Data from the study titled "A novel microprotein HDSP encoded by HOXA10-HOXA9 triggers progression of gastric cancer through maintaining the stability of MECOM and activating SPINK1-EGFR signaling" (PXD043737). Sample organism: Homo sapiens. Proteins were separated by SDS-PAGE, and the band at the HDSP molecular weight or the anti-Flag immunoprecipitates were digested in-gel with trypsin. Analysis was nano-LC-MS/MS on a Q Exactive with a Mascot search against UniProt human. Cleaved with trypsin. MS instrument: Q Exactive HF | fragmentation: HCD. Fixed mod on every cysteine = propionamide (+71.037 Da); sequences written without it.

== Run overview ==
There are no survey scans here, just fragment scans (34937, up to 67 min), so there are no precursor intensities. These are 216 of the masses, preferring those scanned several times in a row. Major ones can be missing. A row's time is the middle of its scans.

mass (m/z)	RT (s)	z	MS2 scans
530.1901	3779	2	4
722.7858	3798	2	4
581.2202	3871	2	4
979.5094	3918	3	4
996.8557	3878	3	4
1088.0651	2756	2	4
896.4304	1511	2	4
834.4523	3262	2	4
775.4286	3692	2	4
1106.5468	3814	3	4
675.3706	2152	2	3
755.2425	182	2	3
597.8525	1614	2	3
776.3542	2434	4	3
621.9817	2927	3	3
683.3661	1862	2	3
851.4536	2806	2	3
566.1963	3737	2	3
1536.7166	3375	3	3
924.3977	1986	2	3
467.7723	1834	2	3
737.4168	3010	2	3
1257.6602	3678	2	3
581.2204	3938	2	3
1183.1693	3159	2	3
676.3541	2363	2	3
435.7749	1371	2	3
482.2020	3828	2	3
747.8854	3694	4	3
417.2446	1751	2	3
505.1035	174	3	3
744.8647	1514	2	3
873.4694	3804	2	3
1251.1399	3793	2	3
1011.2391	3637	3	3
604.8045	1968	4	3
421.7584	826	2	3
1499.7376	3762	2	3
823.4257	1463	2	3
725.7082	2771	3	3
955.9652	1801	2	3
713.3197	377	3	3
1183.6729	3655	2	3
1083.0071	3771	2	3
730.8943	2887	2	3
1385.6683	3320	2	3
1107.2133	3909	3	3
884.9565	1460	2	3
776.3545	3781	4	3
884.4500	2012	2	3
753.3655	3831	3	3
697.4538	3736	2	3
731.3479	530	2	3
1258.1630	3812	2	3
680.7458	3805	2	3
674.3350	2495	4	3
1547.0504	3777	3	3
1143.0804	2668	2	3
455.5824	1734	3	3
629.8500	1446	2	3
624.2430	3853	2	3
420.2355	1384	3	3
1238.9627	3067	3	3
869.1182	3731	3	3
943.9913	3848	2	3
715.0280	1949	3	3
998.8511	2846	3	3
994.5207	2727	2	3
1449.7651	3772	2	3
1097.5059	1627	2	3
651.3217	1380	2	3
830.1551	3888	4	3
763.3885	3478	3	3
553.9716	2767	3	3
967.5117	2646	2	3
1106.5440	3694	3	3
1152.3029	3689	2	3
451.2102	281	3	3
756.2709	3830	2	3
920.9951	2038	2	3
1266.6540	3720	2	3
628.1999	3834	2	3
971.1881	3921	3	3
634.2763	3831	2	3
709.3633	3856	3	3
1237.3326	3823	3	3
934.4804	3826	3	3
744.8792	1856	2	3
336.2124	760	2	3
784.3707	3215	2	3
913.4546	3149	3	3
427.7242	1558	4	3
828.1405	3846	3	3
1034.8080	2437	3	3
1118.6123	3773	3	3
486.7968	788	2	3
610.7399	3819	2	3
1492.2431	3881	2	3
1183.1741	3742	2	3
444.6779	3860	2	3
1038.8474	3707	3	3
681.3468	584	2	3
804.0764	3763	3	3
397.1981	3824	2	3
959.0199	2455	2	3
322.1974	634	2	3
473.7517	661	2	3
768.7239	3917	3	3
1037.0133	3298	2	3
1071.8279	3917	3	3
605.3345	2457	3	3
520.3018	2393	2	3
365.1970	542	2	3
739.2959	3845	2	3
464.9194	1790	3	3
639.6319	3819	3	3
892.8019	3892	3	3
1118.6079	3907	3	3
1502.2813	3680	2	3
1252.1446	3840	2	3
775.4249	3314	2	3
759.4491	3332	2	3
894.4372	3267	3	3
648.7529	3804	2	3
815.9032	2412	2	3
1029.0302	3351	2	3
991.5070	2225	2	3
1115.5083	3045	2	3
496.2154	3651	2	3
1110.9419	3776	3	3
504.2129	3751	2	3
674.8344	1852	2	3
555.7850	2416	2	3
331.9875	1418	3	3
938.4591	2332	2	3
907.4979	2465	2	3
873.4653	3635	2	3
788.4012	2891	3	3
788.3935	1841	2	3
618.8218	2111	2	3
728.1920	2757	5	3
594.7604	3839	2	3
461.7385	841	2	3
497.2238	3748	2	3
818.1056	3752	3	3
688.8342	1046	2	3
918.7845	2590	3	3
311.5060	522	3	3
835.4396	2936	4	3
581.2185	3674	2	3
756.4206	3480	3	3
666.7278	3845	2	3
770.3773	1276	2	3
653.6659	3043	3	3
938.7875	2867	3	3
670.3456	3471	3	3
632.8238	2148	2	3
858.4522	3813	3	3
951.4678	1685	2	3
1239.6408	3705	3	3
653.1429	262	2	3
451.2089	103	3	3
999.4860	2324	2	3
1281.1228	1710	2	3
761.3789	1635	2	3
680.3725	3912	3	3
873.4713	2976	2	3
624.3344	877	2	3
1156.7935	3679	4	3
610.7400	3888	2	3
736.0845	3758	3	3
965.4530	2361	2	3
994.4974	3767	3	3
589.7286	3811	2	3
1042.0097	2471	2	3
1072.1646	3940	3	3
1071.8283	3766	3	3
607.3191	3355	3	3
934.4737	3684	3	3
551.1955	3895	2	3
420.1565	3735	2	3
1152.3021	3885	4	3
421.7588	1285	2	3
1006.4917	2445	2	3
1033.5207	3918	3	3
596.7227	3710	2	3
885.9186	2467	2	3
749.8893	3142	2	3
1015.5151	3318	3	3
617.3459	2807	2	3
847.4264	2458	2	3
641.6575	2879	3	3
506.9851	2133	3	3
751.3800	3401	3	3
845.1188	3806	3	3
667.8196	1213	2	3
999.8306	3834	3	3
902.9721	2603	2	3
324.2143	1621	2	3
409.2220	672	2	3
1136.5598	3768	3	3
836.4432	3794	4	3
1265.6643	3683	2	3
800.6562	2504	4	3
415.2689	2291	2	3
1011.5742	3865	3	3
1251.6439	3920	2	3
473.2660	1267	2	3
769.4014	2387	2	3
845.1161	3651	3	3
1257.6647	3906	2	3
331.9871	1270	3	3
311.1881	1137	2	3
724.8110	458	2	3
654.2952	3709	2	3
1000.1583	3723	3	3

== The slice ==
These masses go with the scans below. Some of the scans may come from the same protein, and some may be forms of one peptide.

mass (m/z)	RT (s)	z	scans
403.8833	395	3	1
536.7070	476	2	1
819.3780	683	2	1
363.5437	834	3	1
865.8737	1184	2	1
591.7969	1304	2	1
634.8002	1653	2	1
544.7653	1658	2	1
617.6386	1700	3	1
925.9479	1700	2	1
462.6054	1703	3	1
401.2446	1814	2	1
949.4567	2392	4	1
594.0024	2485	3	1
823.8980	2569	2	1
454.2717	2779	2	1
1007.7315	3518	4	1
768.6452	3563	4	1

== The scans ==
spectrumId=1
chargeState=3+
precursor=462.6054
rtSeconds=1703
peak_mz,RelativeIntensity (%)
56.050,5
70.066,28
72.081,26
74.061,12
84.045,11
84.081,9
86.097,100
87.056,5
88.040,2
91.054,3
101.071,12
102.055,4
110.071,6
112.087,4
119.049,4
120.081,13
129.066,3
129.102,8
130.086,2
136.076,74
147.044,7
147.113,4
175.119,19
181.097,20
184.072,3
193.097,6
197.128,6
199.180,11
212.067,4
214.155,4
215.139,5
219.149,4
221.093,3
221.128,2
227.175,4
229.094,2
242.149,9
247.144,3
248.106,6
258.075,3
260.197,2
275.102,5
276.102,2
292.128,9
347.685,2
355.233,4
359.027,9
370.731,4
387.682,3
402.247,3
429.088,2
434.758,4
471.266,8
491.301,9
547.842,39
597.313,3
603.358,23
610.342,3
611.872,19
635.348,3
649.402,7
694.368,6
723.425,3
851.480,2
Peak identities: 70.066 [immonium P], 84.045 [immonium Q-NH3], 86.097 [immonium L/I], 101.071 [immonium Q], 112.087 [immonium R-NH3], 136.076 [immonium Y], 175.119 [y1+], 199.180 [int LL-CO], 214.155 [int QL-CO], 227.175 [int LL], 242.149 [int QL], 275.102 [b2-NH3+], 292.128 [b2+], 355.233 [int QLL], 370.731 [y6++], 434.758 [y7++], 471.266 [y4+], 491.301 [y8++], 547.842 [y9++], 603.358 [y10-NH3++], 610.342 [y5-NH3+], 611.872 [y10++], 723.425 [y6-NH3+], 851.480 [y7-NH3+]
Matches:
  YQLLQLRPAQR, probability 99%
Protein: N-alpha-acetyltransferase 15, NatA auxiliary subunit (NAA15, Q9BXJ9)

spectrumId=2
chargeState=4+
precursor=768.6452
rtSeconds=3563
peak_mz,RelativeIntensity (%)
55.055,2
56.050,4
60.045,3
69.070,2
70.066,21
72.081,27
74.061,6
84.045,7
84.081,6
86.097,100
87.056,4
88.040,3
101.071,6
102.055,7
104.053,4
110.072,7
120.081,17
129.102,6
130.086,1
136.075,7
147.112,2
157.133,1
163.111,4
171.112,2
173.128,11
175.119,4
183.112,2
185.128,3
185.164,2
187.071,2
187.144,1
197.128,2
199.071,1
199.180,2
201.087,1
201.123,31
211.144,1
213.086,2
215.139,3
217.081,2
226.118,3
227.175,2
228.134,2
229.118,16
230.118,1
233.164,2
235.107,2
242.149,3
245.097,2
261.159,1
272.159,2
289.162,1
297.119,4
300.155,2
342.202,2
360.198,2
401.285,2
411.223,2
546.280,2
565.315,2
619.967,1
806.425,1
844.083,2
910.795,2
Peak identities: no ion series assigned
Matches: unassigned

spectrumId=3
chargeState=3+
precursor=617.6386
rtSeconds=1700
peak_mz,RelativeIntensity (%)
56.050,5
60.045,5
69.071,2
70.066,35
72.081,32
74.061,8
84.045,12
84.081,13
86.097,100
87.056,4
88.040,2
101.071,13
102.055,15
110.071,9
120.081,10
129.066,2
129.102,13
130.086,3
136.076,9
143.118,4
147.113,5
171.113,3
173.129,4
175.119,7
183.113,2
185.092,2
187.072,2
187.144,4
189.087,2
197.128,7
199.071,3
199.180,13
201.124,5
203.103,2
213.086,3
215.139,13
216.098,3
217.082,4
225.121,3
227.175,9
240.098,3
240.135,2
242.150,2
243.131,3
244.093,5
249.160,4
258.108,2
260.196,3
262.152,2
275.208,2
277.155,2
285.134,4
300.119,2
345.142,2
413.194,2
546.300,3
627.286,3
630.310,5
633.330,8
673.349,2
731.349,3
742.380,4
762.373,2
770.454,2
Peak identities: 60.045 [immonium S], 72.081 [immonium V], 74.061 [immonium T], 84.045 [immonium E-H2O], 86.097 [immonium L/I], 87.056 [immonium N], 101.071 [immonium Q], 102.055 [immonium E], 110.071 [immonium H], 120.081 [immonium F], 175.119 [y1+], 262.152 [y2+], 285.134 [b2+], 413.194 [b3+], 546.300 [y5+], 633.330 [y6+], 673.349 [b5+], 762.373 [y7+]
Matches:
  FHQFLVSETESGNISR, probability 99%
Protein: RNA cytosine C(5)-methyltransferase NSUN2 (NSUN2, Q08J23)

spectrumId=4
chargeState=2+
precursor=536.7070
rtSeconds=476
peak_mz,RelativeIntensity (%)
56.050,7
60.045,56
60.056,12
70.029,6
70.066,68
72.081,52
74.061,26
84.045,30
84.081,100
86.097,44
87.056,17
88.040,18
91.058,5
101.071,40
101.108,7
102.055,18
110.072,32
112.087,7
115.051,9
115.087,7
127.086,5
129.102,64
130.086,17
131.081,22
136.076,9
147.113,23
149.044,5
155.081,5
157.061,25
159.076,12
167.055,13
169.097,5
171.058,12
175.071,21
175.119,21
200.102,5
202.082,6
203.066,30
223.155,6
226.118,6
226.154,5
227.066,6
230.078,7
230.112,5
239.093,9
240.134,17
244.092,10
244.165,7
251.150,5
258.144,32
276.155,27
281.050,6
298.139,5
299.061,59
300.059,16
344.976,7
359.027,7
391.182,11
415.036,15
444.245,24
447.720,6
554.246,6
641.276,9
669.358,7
Peak identities: 60.045 [a1+], 84.045 [immonium E-H2O], 84.081 [immonium K-NH3], 87.056 [immonium N], 88.040 [immonium D], 101.108 [immonium K], 102.055 [immonium E], 129.102 [y1-H2O+], 130.086 [y1-NH3+], 136.076 [immonium Y], 147.113 [y1+], 175.071 [a2+], 203.066 [b2+], 258.144 [y2-H2O+], 276.155 [y2+], 391.182 [y3+], 554.246 [y4+], 641.276 [y5+]
Matches:
  SDDNSYDEK, probability 99%
Protein: Serine--tRNA ligase, cytoplasmic (SARS1, P49591)

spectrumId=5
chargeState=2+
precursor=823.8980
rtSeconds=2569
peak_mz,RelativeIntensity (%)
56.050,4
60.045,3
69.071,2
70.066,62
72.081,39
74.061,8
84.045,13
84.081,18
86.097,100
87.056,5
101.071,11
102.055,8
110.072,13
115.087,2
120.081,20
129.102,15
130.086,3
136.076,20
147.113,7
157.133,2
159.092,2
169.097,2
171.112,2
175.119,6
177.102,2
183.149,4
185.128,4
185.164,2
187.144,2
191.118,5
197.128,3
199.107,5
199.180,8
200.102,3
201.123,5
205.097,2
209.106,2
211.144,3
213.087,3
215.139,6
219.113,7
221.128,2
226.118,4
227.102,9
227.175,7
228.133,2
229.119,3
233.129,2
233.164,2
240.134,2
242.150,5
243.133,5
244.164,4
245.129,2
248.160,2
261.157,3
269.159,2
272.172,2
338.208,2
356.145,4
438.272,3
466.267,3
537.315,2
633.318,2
Peak identities: no ion series assigned
Matches: none found

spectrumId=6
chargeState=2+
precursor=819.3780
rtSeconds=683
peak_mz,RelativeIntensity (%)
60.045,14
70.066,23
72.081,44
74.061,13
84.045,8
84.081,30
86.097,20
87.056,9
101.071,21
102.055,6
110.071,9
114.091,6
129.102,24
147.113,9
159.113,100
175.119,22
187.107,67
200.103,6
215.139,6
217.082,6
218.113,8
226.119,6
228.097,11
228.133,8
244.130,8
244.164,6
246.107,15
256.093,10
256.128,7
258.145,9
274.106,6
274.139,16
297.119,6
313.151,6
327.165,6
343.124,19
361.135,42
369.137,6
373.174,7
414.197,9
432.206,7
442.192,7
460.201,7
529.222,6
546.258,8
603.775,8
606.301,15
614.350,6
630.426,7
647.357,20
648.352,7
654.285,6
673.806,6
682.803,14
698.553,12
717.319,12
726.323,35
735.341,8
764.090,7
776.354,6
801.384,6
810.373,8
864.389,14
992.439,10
Peak identities: 60.045 [a1+], 72.081 [immonium V], 74.061 [immonium T], 84.045 [immonium E-H2O], 84.081 [immonium K-NH3], 101.071 [immonium Q], 102.055 [immonium E], 129.102 [y1-H2O+], 147.113 [y1+], 159.113 [a2+], 187.107 [b2+], 217.082 [int TD], 226.119 [int VSG-H2O], 228.097 [int SGT-H2O], 228.133 [int VQ], 244.130 [int VSG], 246.107 [int SGT], 256.128 [b3-H2O+], 258.145 [y2-H2O+], 274.139 [b3+], 313.151 [b4-H2O+], 361.135 [int SGTD], 373.174 [int GTDV], 414.197 [b5-H2O+], 432.206 [b5+], 529.222 [b6-H2O+], 546.258 [y8++], 603.775 [y9++], 606.301 [y4+], 673.806 [y11-H2O++], 682.803 [y11++], 717.319 [y12-H2O++], 726.323 [y12++], 735.341 [y5+], 810.373 [precursor-H2O++], 864.389 [y6+], 992.439 [y7+]
Matches:
  SVSGTDVQEECREK, probability 99%
Protein: Nuclear autoantigenic sperm protein (NASP, P49321)

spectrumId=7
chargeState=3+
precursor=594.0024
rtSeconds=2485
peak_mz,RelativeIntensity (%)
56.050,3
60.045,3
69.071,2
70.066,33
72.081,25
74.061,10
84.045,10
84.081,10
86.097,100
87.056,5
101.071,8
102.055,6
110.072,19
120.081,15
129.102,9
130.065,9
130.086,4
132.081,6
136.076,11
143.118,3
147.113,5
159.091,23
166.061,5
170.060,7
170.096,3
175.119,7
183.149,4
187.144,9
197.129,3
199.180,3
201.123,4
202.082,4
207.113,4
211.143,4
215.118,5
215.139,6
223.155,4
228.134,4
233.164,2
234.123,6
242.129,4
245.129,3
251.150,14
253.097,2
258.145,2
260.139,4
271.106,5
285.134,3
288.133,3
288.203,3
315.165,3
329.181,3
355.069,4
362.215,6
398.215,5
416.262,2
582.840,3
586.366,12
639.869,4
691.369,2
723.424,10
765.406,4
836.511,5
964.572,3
Peak identities: 60.045 [immonium S], 74.061 [immonium T], 84.045 [immonium Q-NH3], 86.097 [immonium L/I], 87.056 [immonium N], 101.071 [immonium Q], 110.072 [immonium H], 159.091 [immonium W], 175.119 [y1+], 260.139 [a2+], 288.133 [b2+], 288.203 [y2+], 315.165 [int LNS], 329.181 [int TLN], 362.215 [y6++], 416.262 [y3+], 582.840 [y10++], 586.366 [y5+], 639.869 [y11++], 723.424 [y6+], 836.511 [y7+], 964.572 [y8+]
Matches:
  WTTLNSLQLHGLQLR, probability 99%
Protein: RNA cytosine C(5)-methyltransferase NSUN2 (NSUN2, Q08J23)

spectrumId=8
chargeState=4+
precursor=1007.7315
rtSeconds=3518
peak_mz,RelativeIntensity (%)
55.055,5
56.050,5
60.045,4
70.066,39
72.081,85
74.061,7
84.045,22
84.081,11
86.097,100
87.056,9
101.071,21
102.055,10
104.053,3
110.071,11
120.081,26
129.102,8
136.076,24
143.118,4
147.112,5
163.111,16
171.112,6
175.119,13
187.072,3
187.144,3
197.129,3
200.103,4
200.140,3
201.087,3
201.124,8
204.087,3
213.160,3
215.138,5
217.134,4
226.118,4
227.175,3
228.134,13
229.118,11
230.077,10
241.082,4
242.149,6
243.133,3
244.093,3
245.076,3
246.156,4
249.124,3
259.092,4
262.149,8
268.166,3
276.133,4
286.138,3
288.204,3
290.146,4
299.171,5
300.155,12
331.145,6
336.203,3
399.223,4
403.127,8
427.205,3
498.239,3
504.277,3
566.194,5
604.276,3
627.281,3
Peak identities: 60.045 [immonium S], 72.081 [immonium V], 84.045 [immonium E-H2O], 86.097 [immonium L/I], 87.056 [immonium N], 101.071 [immonium Q], 102.055 [immonium E], 110.071 [immonium H], 120.081 [immonium F], 136.076 [immonium Y], 143.118 [a2+], 171.112 [b2+], 175.119 [y1+], 187.072 [int GE], 200.103 [int QA], 200.140 [int VQ-CO], 201.087 [int EA], 201.124 [int EV-CO], 215.138 [int LE-CO], 228.134 [int VQ], 229.118 [int EV], 241.082 [int EE-H2O], 242.149 [int LQ], 243.133 [int LE], 244.093 [int EN], 259.092 [int EE], 276.133 [int FQ], 286.138 [int GEV], 290.146 [y2+], 299.171 [int VQA], 300.155 [b3+], 399.223 [b4+], 427.205 [y3+], 498.239 [y4+], 627.281 [y5+]
Matches:
  LGEVSVESENYVQAVEEFQSCLNLQEQYLEAHDR picked at isotope +1, probability 45%
  LGEVSVESENYVQAVEEFQSCLN[Deamidated]LQEQYLEAHDR, probability 5%
Deamidation and a 13C precursor both add about 1 Da.
Protein: Nuclear autoantigenic sperm protein (NASP, P49321), if the peptide is right

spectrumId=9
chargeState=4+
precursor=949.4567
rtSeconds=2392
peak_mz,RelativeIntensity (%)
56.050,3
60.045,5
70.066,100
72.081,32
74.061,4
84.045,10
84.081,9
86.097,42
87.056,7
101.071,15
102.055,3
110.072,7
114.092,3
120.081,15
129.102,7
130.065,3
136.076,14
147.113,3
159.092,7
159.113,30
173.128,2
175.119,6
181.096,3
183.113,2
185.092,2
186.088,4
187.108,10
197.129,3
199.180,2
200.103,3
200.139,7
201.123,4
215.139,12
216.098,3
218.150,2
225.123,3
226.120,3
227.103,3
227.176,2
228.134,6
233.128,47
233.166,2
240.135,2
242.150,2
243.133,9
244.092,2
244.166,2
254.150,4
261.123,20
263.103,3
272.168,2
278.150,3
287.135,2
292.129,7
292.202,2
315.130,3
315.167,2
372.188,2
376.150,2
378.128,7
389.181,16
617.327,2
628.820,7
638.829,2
Peak identities: no ion series assigned
Matches: no confident match

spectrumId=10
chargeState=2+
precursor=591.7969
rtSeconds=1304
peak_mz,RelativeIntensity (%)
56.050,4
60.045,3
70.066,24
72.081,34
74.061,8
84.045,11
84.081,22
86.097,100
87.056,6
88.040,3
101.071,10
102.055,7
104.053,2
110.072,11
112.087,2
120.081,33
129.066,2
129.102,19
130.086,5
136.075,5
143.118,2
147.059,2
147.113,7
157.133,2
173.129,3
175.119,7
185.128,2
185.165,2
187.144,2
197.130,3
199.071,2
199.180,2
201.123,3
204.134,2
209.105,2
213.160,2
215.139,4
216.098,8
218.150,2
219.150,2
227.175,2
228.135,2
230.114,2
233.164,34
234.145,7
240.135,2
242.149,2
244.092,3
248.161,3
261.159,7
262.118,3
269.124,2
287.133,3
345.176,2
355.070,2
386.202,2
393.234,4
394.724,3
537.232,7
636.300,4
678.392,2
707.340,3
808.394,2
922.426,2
Peak identities: 60.045 [immonium S], 72.081 [immonium V], 74.061 [immonium T], 84.045 [immonium E-H2O], 84.081 [immonium K-NH3], 86.097 [immonium L/I], 87.056 [immonium N], 102.055 [immonium E], 120.081 [immonium F], 129.102 [y1-H2O+], 130.086 [y1-NH3+], 147.113 [y1+], 216.098 [int NT], 233.164 [a2+], 234.145 [y2+], 261.159 [b2+], 262.118 [int FN], 269.124 [int NTA-H2O], 287.133 [int NTA], 345.176 [y3-H2O+], 386.202 [int NTAV], 537.232 [y4+], 636.300 [y5+], 707.340 [y6+], 808.394 [y7+], 922.426 [y8+]
Matches:
  LFNTAVCESK, probability 99%
Protein: N-alpha-acetyltransferase 15, NatA auxiliary subunit (NAA15, Q9BXJ9)

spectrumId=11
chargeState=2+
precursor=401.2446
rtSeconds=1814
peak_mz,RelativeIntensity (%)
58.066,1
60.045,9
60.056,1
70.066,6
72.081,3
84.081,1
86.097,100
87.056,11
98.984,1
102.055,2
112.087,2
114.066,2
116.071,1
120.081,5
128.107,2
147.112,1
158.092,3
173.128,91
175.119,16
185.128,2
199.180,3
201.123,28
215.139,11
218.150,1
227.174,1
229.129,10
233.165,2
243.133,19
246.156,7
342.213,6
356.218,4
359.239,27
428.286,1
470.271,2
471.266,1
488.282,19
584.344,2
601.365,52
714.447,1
Peak identities: 60.045 [a1+], 86.097 [immonium L/I], 102.055 [immonium E], 112.087 [immonium R-NH3], 158.092 [y1-NH3+], 173.128 [a2+], 175.119 [y1+], 185.128 [int LA], 199.180 [int LL-CO], 201.123 [b2+], 215.139 [int LE-CO], 227.174 [int LL], 229.129 [y2-NH3+], 243.133 [int LE], 246.156 [y2+], 342.213 [y3-NH3+], 356.218 [int LLE], 359.239 [y3+], 470.271 [y4-H2O+], 488.282 [y4+], 584.344 [y5-NH3+], 601.365 [y5+], 714.447 [y6+]
Matches:
  SLLELAR, probability 95%
Protein: Nuclear autoantigenic sperm protein (NASP, P49321)

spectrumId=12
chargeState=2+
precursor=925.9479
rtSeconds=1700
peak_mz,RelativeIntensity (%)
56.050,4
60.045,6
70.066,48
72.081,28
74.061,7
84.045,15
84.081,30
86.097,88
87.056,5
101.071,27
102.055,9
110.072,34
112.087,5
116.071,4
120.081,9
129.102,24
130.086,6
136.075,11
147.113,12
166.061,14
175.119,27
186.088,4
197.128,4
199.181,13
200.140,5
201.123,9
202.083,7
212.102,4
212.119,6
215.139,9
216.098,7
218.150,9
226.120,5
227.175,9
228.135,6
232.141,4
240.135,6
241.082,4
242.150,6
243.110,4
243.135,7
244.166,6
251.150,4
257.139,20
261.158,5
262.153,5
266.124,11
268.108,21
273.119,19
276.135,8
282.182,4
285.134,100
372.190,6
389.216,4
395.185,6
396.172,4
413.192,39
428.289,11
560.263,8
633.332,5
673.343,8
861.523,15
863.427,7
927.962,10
Same neutral mass as scan 3, in a different charge state and at about the same time. The peaks in common include that scan's b2+, b3+, b5+, y1+, y2+ and y6+.
Peak identities: 60.045 [immonium S], 72.081 [immonium V], 74.061 [immonium T], 84.045 [immonium E-H2O], 86.097 [immonium L/I], 87.056 [immonium N], 101.071 [immonium Q], 102.055 [immonium E], 110.072 [immonium H], 112.087 [immonium R-NH3], 120.081 [immonium F], 175.119 [y1+], 200.140 [int NI-CO], 201.123 [int IS], 228.135 [int NI], 257.139 [a2+], 261.158 [int FL], 262.153 [y2+], 266.124 [int HQ], 276.135 [int QF], 285.134 [b2+], 372.190 [int SGNI], 389.216 [int QFL], 395.185 [b3-H2O+], 396.172 [b3-NH3+], 413.192 [b3+], 560.263 [b4+], 633.332 [y6+], 673.343 [b5+], 863.427 [y8+]
Matches:
  FHQFLVSETESGNISR, probability 99%
Protein: RNA cytosine C(5)-methyltransferase NSUN2 (NSUN2, Q08J23)

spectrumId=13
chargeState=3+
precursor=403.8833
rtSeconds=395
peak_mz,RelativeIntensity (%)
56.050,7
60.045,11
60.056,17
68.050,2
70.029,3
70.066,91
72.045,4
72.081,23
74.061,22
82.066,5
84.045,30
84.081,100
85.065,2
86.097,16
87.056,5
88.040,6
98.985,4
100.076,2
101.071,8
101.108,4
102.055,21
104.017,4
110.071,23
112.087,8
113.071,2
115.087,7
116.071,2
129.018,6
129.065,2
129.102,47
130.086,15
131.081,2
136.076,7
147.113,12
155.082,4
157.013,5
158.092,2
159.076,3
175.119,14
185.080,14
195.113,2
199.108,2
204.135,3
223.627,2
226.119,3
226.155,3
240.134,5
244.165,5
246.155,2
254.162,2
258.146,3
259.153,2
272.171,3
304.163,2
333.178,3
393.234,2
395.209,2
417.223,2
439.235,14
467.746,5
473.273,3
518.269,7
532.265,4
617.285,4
Peak identities: 70.066 [immonium P], 74.061 [y1++], 84.045 [immonium E-H2O], 84.081 [immonium K-NH3], 88.040 [immonium D], 101.108 [immonium K], 102.055 [immonium E], 112.087 [immonium R-NH3], 129.102 [y1-H2O+], 130.086 [y1-NH3+], 147.113 [y1+], 254.162 [b2+], 258.146 [y2-H2O+], 333.178 [y3+], 393.234 [b3-NH3+], 439.235 [b8++], 467.746 [b9++], 518.269 [y10-H2O++], 532.265 [b10++]
Matches:
  RPRPTPGDGEK, probability 90%
Protein: PHD finger protein 23 (PHF23, Q9BUL5)

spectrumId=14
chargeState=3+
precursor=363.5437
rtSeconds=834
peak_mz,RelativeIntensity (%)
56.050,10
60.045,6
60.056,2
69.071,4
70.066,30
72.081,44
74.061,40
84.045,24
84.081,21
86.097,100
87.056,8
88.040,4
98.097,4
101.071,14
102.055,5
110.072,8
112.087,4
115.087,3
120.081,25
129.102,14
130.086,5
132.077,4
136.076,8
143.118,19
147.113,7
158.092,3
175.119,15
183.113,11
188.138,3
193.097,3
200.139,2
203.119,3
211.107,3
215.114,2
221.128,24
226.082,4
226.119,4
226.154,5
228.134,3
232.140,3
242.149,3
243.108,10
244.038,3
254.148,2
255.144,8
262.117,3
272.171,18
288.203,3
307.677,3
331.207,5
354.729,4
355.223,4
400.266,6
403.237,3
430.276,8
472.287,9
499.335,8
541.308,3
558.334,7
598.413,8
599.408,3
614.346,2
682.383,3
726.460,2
Peak identities: 70.066 [immonium P], 72.081 [immonium V], 74.061 [a1+], 84.045 [immonium Q-NH3], 84.081 [immonium K-NH3], 87.056 [immonium N], 101.071 [immonium Q], 112.087 [immonium R-NH3], 120.081 [immonium F], 158.092 [y1-NH3+], 175.119 [y1+], 221.128 [a2+], 255.144 [y2-NH3+], 272.171 [y2+], 355.223 [y6-NH3++], 400.266 [y3+], 499.335 [y4+], 726.460 [y6+]
Matches:
  TFNQVVKPR, probability 99%
Protein: G-patch domain and KOW motifs-containing protein (GPKOW, Q92917)

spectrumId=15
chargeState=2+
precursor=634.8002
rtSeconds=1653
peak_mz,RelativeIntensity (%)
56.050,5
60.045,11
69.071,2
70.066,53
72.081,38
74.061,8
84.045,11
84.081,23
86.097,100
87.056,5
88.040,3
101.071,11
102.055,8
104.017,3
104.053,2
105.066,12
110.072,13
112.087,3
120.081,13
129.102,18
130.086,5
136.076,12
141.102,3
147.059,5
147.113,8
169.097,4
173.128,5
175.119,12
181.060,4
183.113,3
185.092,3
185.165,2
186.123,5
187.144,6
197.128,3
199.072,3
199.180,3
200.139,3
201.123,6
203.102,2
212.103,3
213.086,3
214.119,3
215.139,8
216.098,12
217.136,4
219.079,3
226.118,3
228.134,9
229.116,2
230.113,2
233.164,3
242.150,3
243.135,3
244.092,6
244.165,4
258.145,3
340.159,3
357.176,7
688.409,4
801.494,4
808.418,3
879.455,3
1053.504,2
Peak identities: 60.045 [a1+], 72.081 [immonium V], 84.045 [immonium E-H2O], 86.097 [immonium L/I], 101.071 [immonium Q], 102.055 [immonium E], 112.087 [immonium R-NH3], 136.076 [immonium Y], 175.119 [y1+], 199.072 [b2-NH3+], 216.098 [b2+], 808.418 [y6+], 879.455 [y7+], 1053.504 [y8+]
Matches:
  SQCALEEYVR, probability 90%
Protein: COUP transcription factor 2 (NR2F2, P24468) (or a close relative)

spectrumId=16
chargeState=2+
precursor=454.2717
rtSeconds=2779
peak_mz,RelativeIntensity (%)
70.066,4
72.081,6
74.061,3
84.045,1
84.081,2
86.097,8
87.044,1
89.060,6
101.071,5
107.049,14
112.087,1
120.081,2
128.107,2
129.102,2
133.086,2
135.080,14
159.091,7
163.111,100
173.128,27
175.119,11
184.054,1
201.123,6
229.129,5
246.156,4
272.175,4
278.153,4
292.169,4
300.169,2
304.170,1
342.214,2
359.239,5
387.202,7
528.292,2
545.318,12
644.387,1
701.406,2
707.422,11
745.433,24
Peak identities: no ion series assigned
Matches: unidentified

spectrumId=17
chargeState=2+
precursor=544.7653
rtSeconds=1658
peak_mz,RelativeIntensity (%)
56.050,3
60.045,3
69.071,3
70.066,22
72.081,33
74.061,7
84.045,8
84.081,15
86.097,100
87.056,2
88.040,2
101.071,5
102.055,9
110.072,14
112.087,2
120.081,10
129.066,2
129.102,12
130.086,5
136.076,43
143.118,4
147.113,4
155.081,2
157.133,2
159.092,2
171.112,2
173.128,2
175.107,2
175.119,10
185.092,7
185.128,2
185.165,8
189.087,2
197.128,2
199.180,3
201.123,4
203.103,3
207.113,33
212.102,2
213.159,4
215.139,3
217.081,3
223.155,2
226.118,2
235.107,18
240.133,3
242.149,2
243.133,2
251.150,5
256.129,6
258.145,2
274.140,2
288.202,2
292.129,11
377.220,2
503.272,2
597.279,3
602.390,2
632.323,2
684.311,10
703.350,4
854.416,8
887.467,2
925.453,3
Peak identities: 60.045 [immonium S], 74.061 [immonium T], 86.097 [immonium L/I], 101.071 [int AG-CO], 112.087 [immonium R-NH3], 120.081 [immonium F], 129.066 [int AG], 136.076 [immonium Y], 143.118 [int GL-CO], 171.112 [int GL], 173.128 [int LS-CO], 175.119 [y1+], 189.087 [int ST], 201.123 [int LS], 207.113 [a2+], 235.107 [b2+], 240.133 [int GLS-H2O], 242.149 [int AGL], 258.145 [int GLS], 292.129 [b3+], 597.279 [y4+], 684.311 [y5+], 854.416 [y7+], 925.453 [y8+]
Matches:
  YAGLSTCFR, probability 99%
Protein: Serine--tRNA ligase, cytoplasmic (SARS1, P49591)

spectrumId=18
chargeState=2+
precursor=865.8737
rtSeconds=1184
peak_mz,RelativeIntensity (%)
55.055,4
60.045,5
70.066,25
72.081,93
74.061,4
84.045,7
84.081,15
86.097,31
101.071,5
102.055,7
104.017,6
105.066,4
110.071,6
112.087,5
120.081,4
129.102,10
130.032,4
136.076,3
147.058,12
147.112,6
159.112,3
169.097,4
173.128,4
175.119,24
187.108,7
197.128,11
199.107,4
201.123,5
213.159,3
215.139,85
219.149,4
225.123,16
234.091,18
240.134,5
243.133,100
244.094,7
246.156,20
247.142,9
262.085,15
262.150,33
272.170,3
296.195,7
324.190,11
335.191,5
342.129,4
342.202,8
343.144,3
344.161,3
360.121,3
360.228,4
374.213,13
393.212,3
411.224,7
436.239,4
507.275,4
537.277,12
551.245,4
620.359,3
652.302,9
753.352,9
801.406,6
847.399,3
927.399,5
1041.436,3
Peak identities: 60.045 [immonium S], 72.081 [immonium V], 74.061 [immonium T], 84.045 [immonium E-H2O], 86.097 [immonium L/I], 101.071 [immonium Q], 102.055 [a1+], 112.087 [immonium R-NH3], 136.076 [immonium Y], 159.112 [int VS-CO], 169.097 [int VS-H2O], 175.119 [y1+], 187.108 [int VS], 213.159 [int LV], 215.139 [a2+], 225.123 [b2-H2O+], 234.091 [int SC-CO], 243.133 [b2+], 246.156 [y2+], 262.085 [int SC], 324.190 [b3-H2O+], 342.202 [b3+], 374.213 [y3+], 411.224 [b4-H2O+], 537.277 [y4+], 652.302 [y5+], 753.352 [y6+], 927.399 [y7+], 1041.436 [y8+]
Matches:
  ELVSCSNCTDYQAR, probability 99%
Protein: Serine--tRNA ligase, cytoplasmic (SARS1, P49591)

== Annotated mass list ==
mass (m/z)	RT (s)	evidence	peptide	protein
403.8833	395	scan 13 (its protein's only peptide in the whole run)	RPRPTPGDGEK	PHF23 (rests on one peptide)
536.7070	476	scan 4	SDDNSYDEK	SARS1
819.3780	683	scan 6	SVSGTDVQEECREK	NASP
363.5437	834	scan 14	TFNQVVKPR	GPKOW
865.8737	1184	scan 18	ELVSCSNCTDYQAR	SARS1
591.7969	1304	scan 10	LFNTAVCESK	NAA15
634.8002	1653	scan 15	SQCALEEYVR	NR2F2 (or a close relative)
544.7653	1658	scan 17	YAGLSTCFR	SARS1
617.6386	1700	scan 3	FHQFLVSETESGNISR	NSUN2
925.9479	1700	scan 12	FHQFLVSETESGNISR	NSUN2
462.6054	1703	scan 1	YQLLQLRPAQR	NAA15
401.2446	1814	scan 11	SLLELAR	NASP
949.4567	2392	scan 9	unlabelled	-
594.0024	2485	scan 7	WTTLNSLQLHGLQLR	NSUN2
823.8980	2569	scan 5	unlabelled	-
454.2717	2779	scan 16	unlabelled	-
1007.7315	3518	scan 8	LGEVSVESENYVQAVEEFQSCLNLQEQYLEAHDR picked at isotope +1 (only a guess)	NASP, if the peptide is right
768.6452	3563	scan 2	unlabelled	-

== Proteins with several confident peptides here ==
- Scans 1 and 10: 2 peptides of N-alpha-acetyltransferase 15, NatA auxiliary subunit (NAA15, Q9BXJ9). These scans cover residues 138-148 and 715-724 of its 866 residues.
- Scans 3, 7 and 12: 2 peptides of RNA cytosine C(5)-methyltransferase NSUN2 (NSUN2, Q08J23). These scans cover residues 145-160 and 287-301 of its 767 residues.
- Scans 4, 17 and 18: 3 peptides of Serine--tRNA ligase, cytoplasmic (SARS1, P49591). These scans cover residues 258-266, 294-302 and 391-404 of its 514 residues.
- Scans 6 and 11: 2 peptides of Nuclear autoantigenic sperm protein (NASP, P49321). These scans cover residues 94-100 and 244-257 of its 788 residues. Scan 8 may belong here too.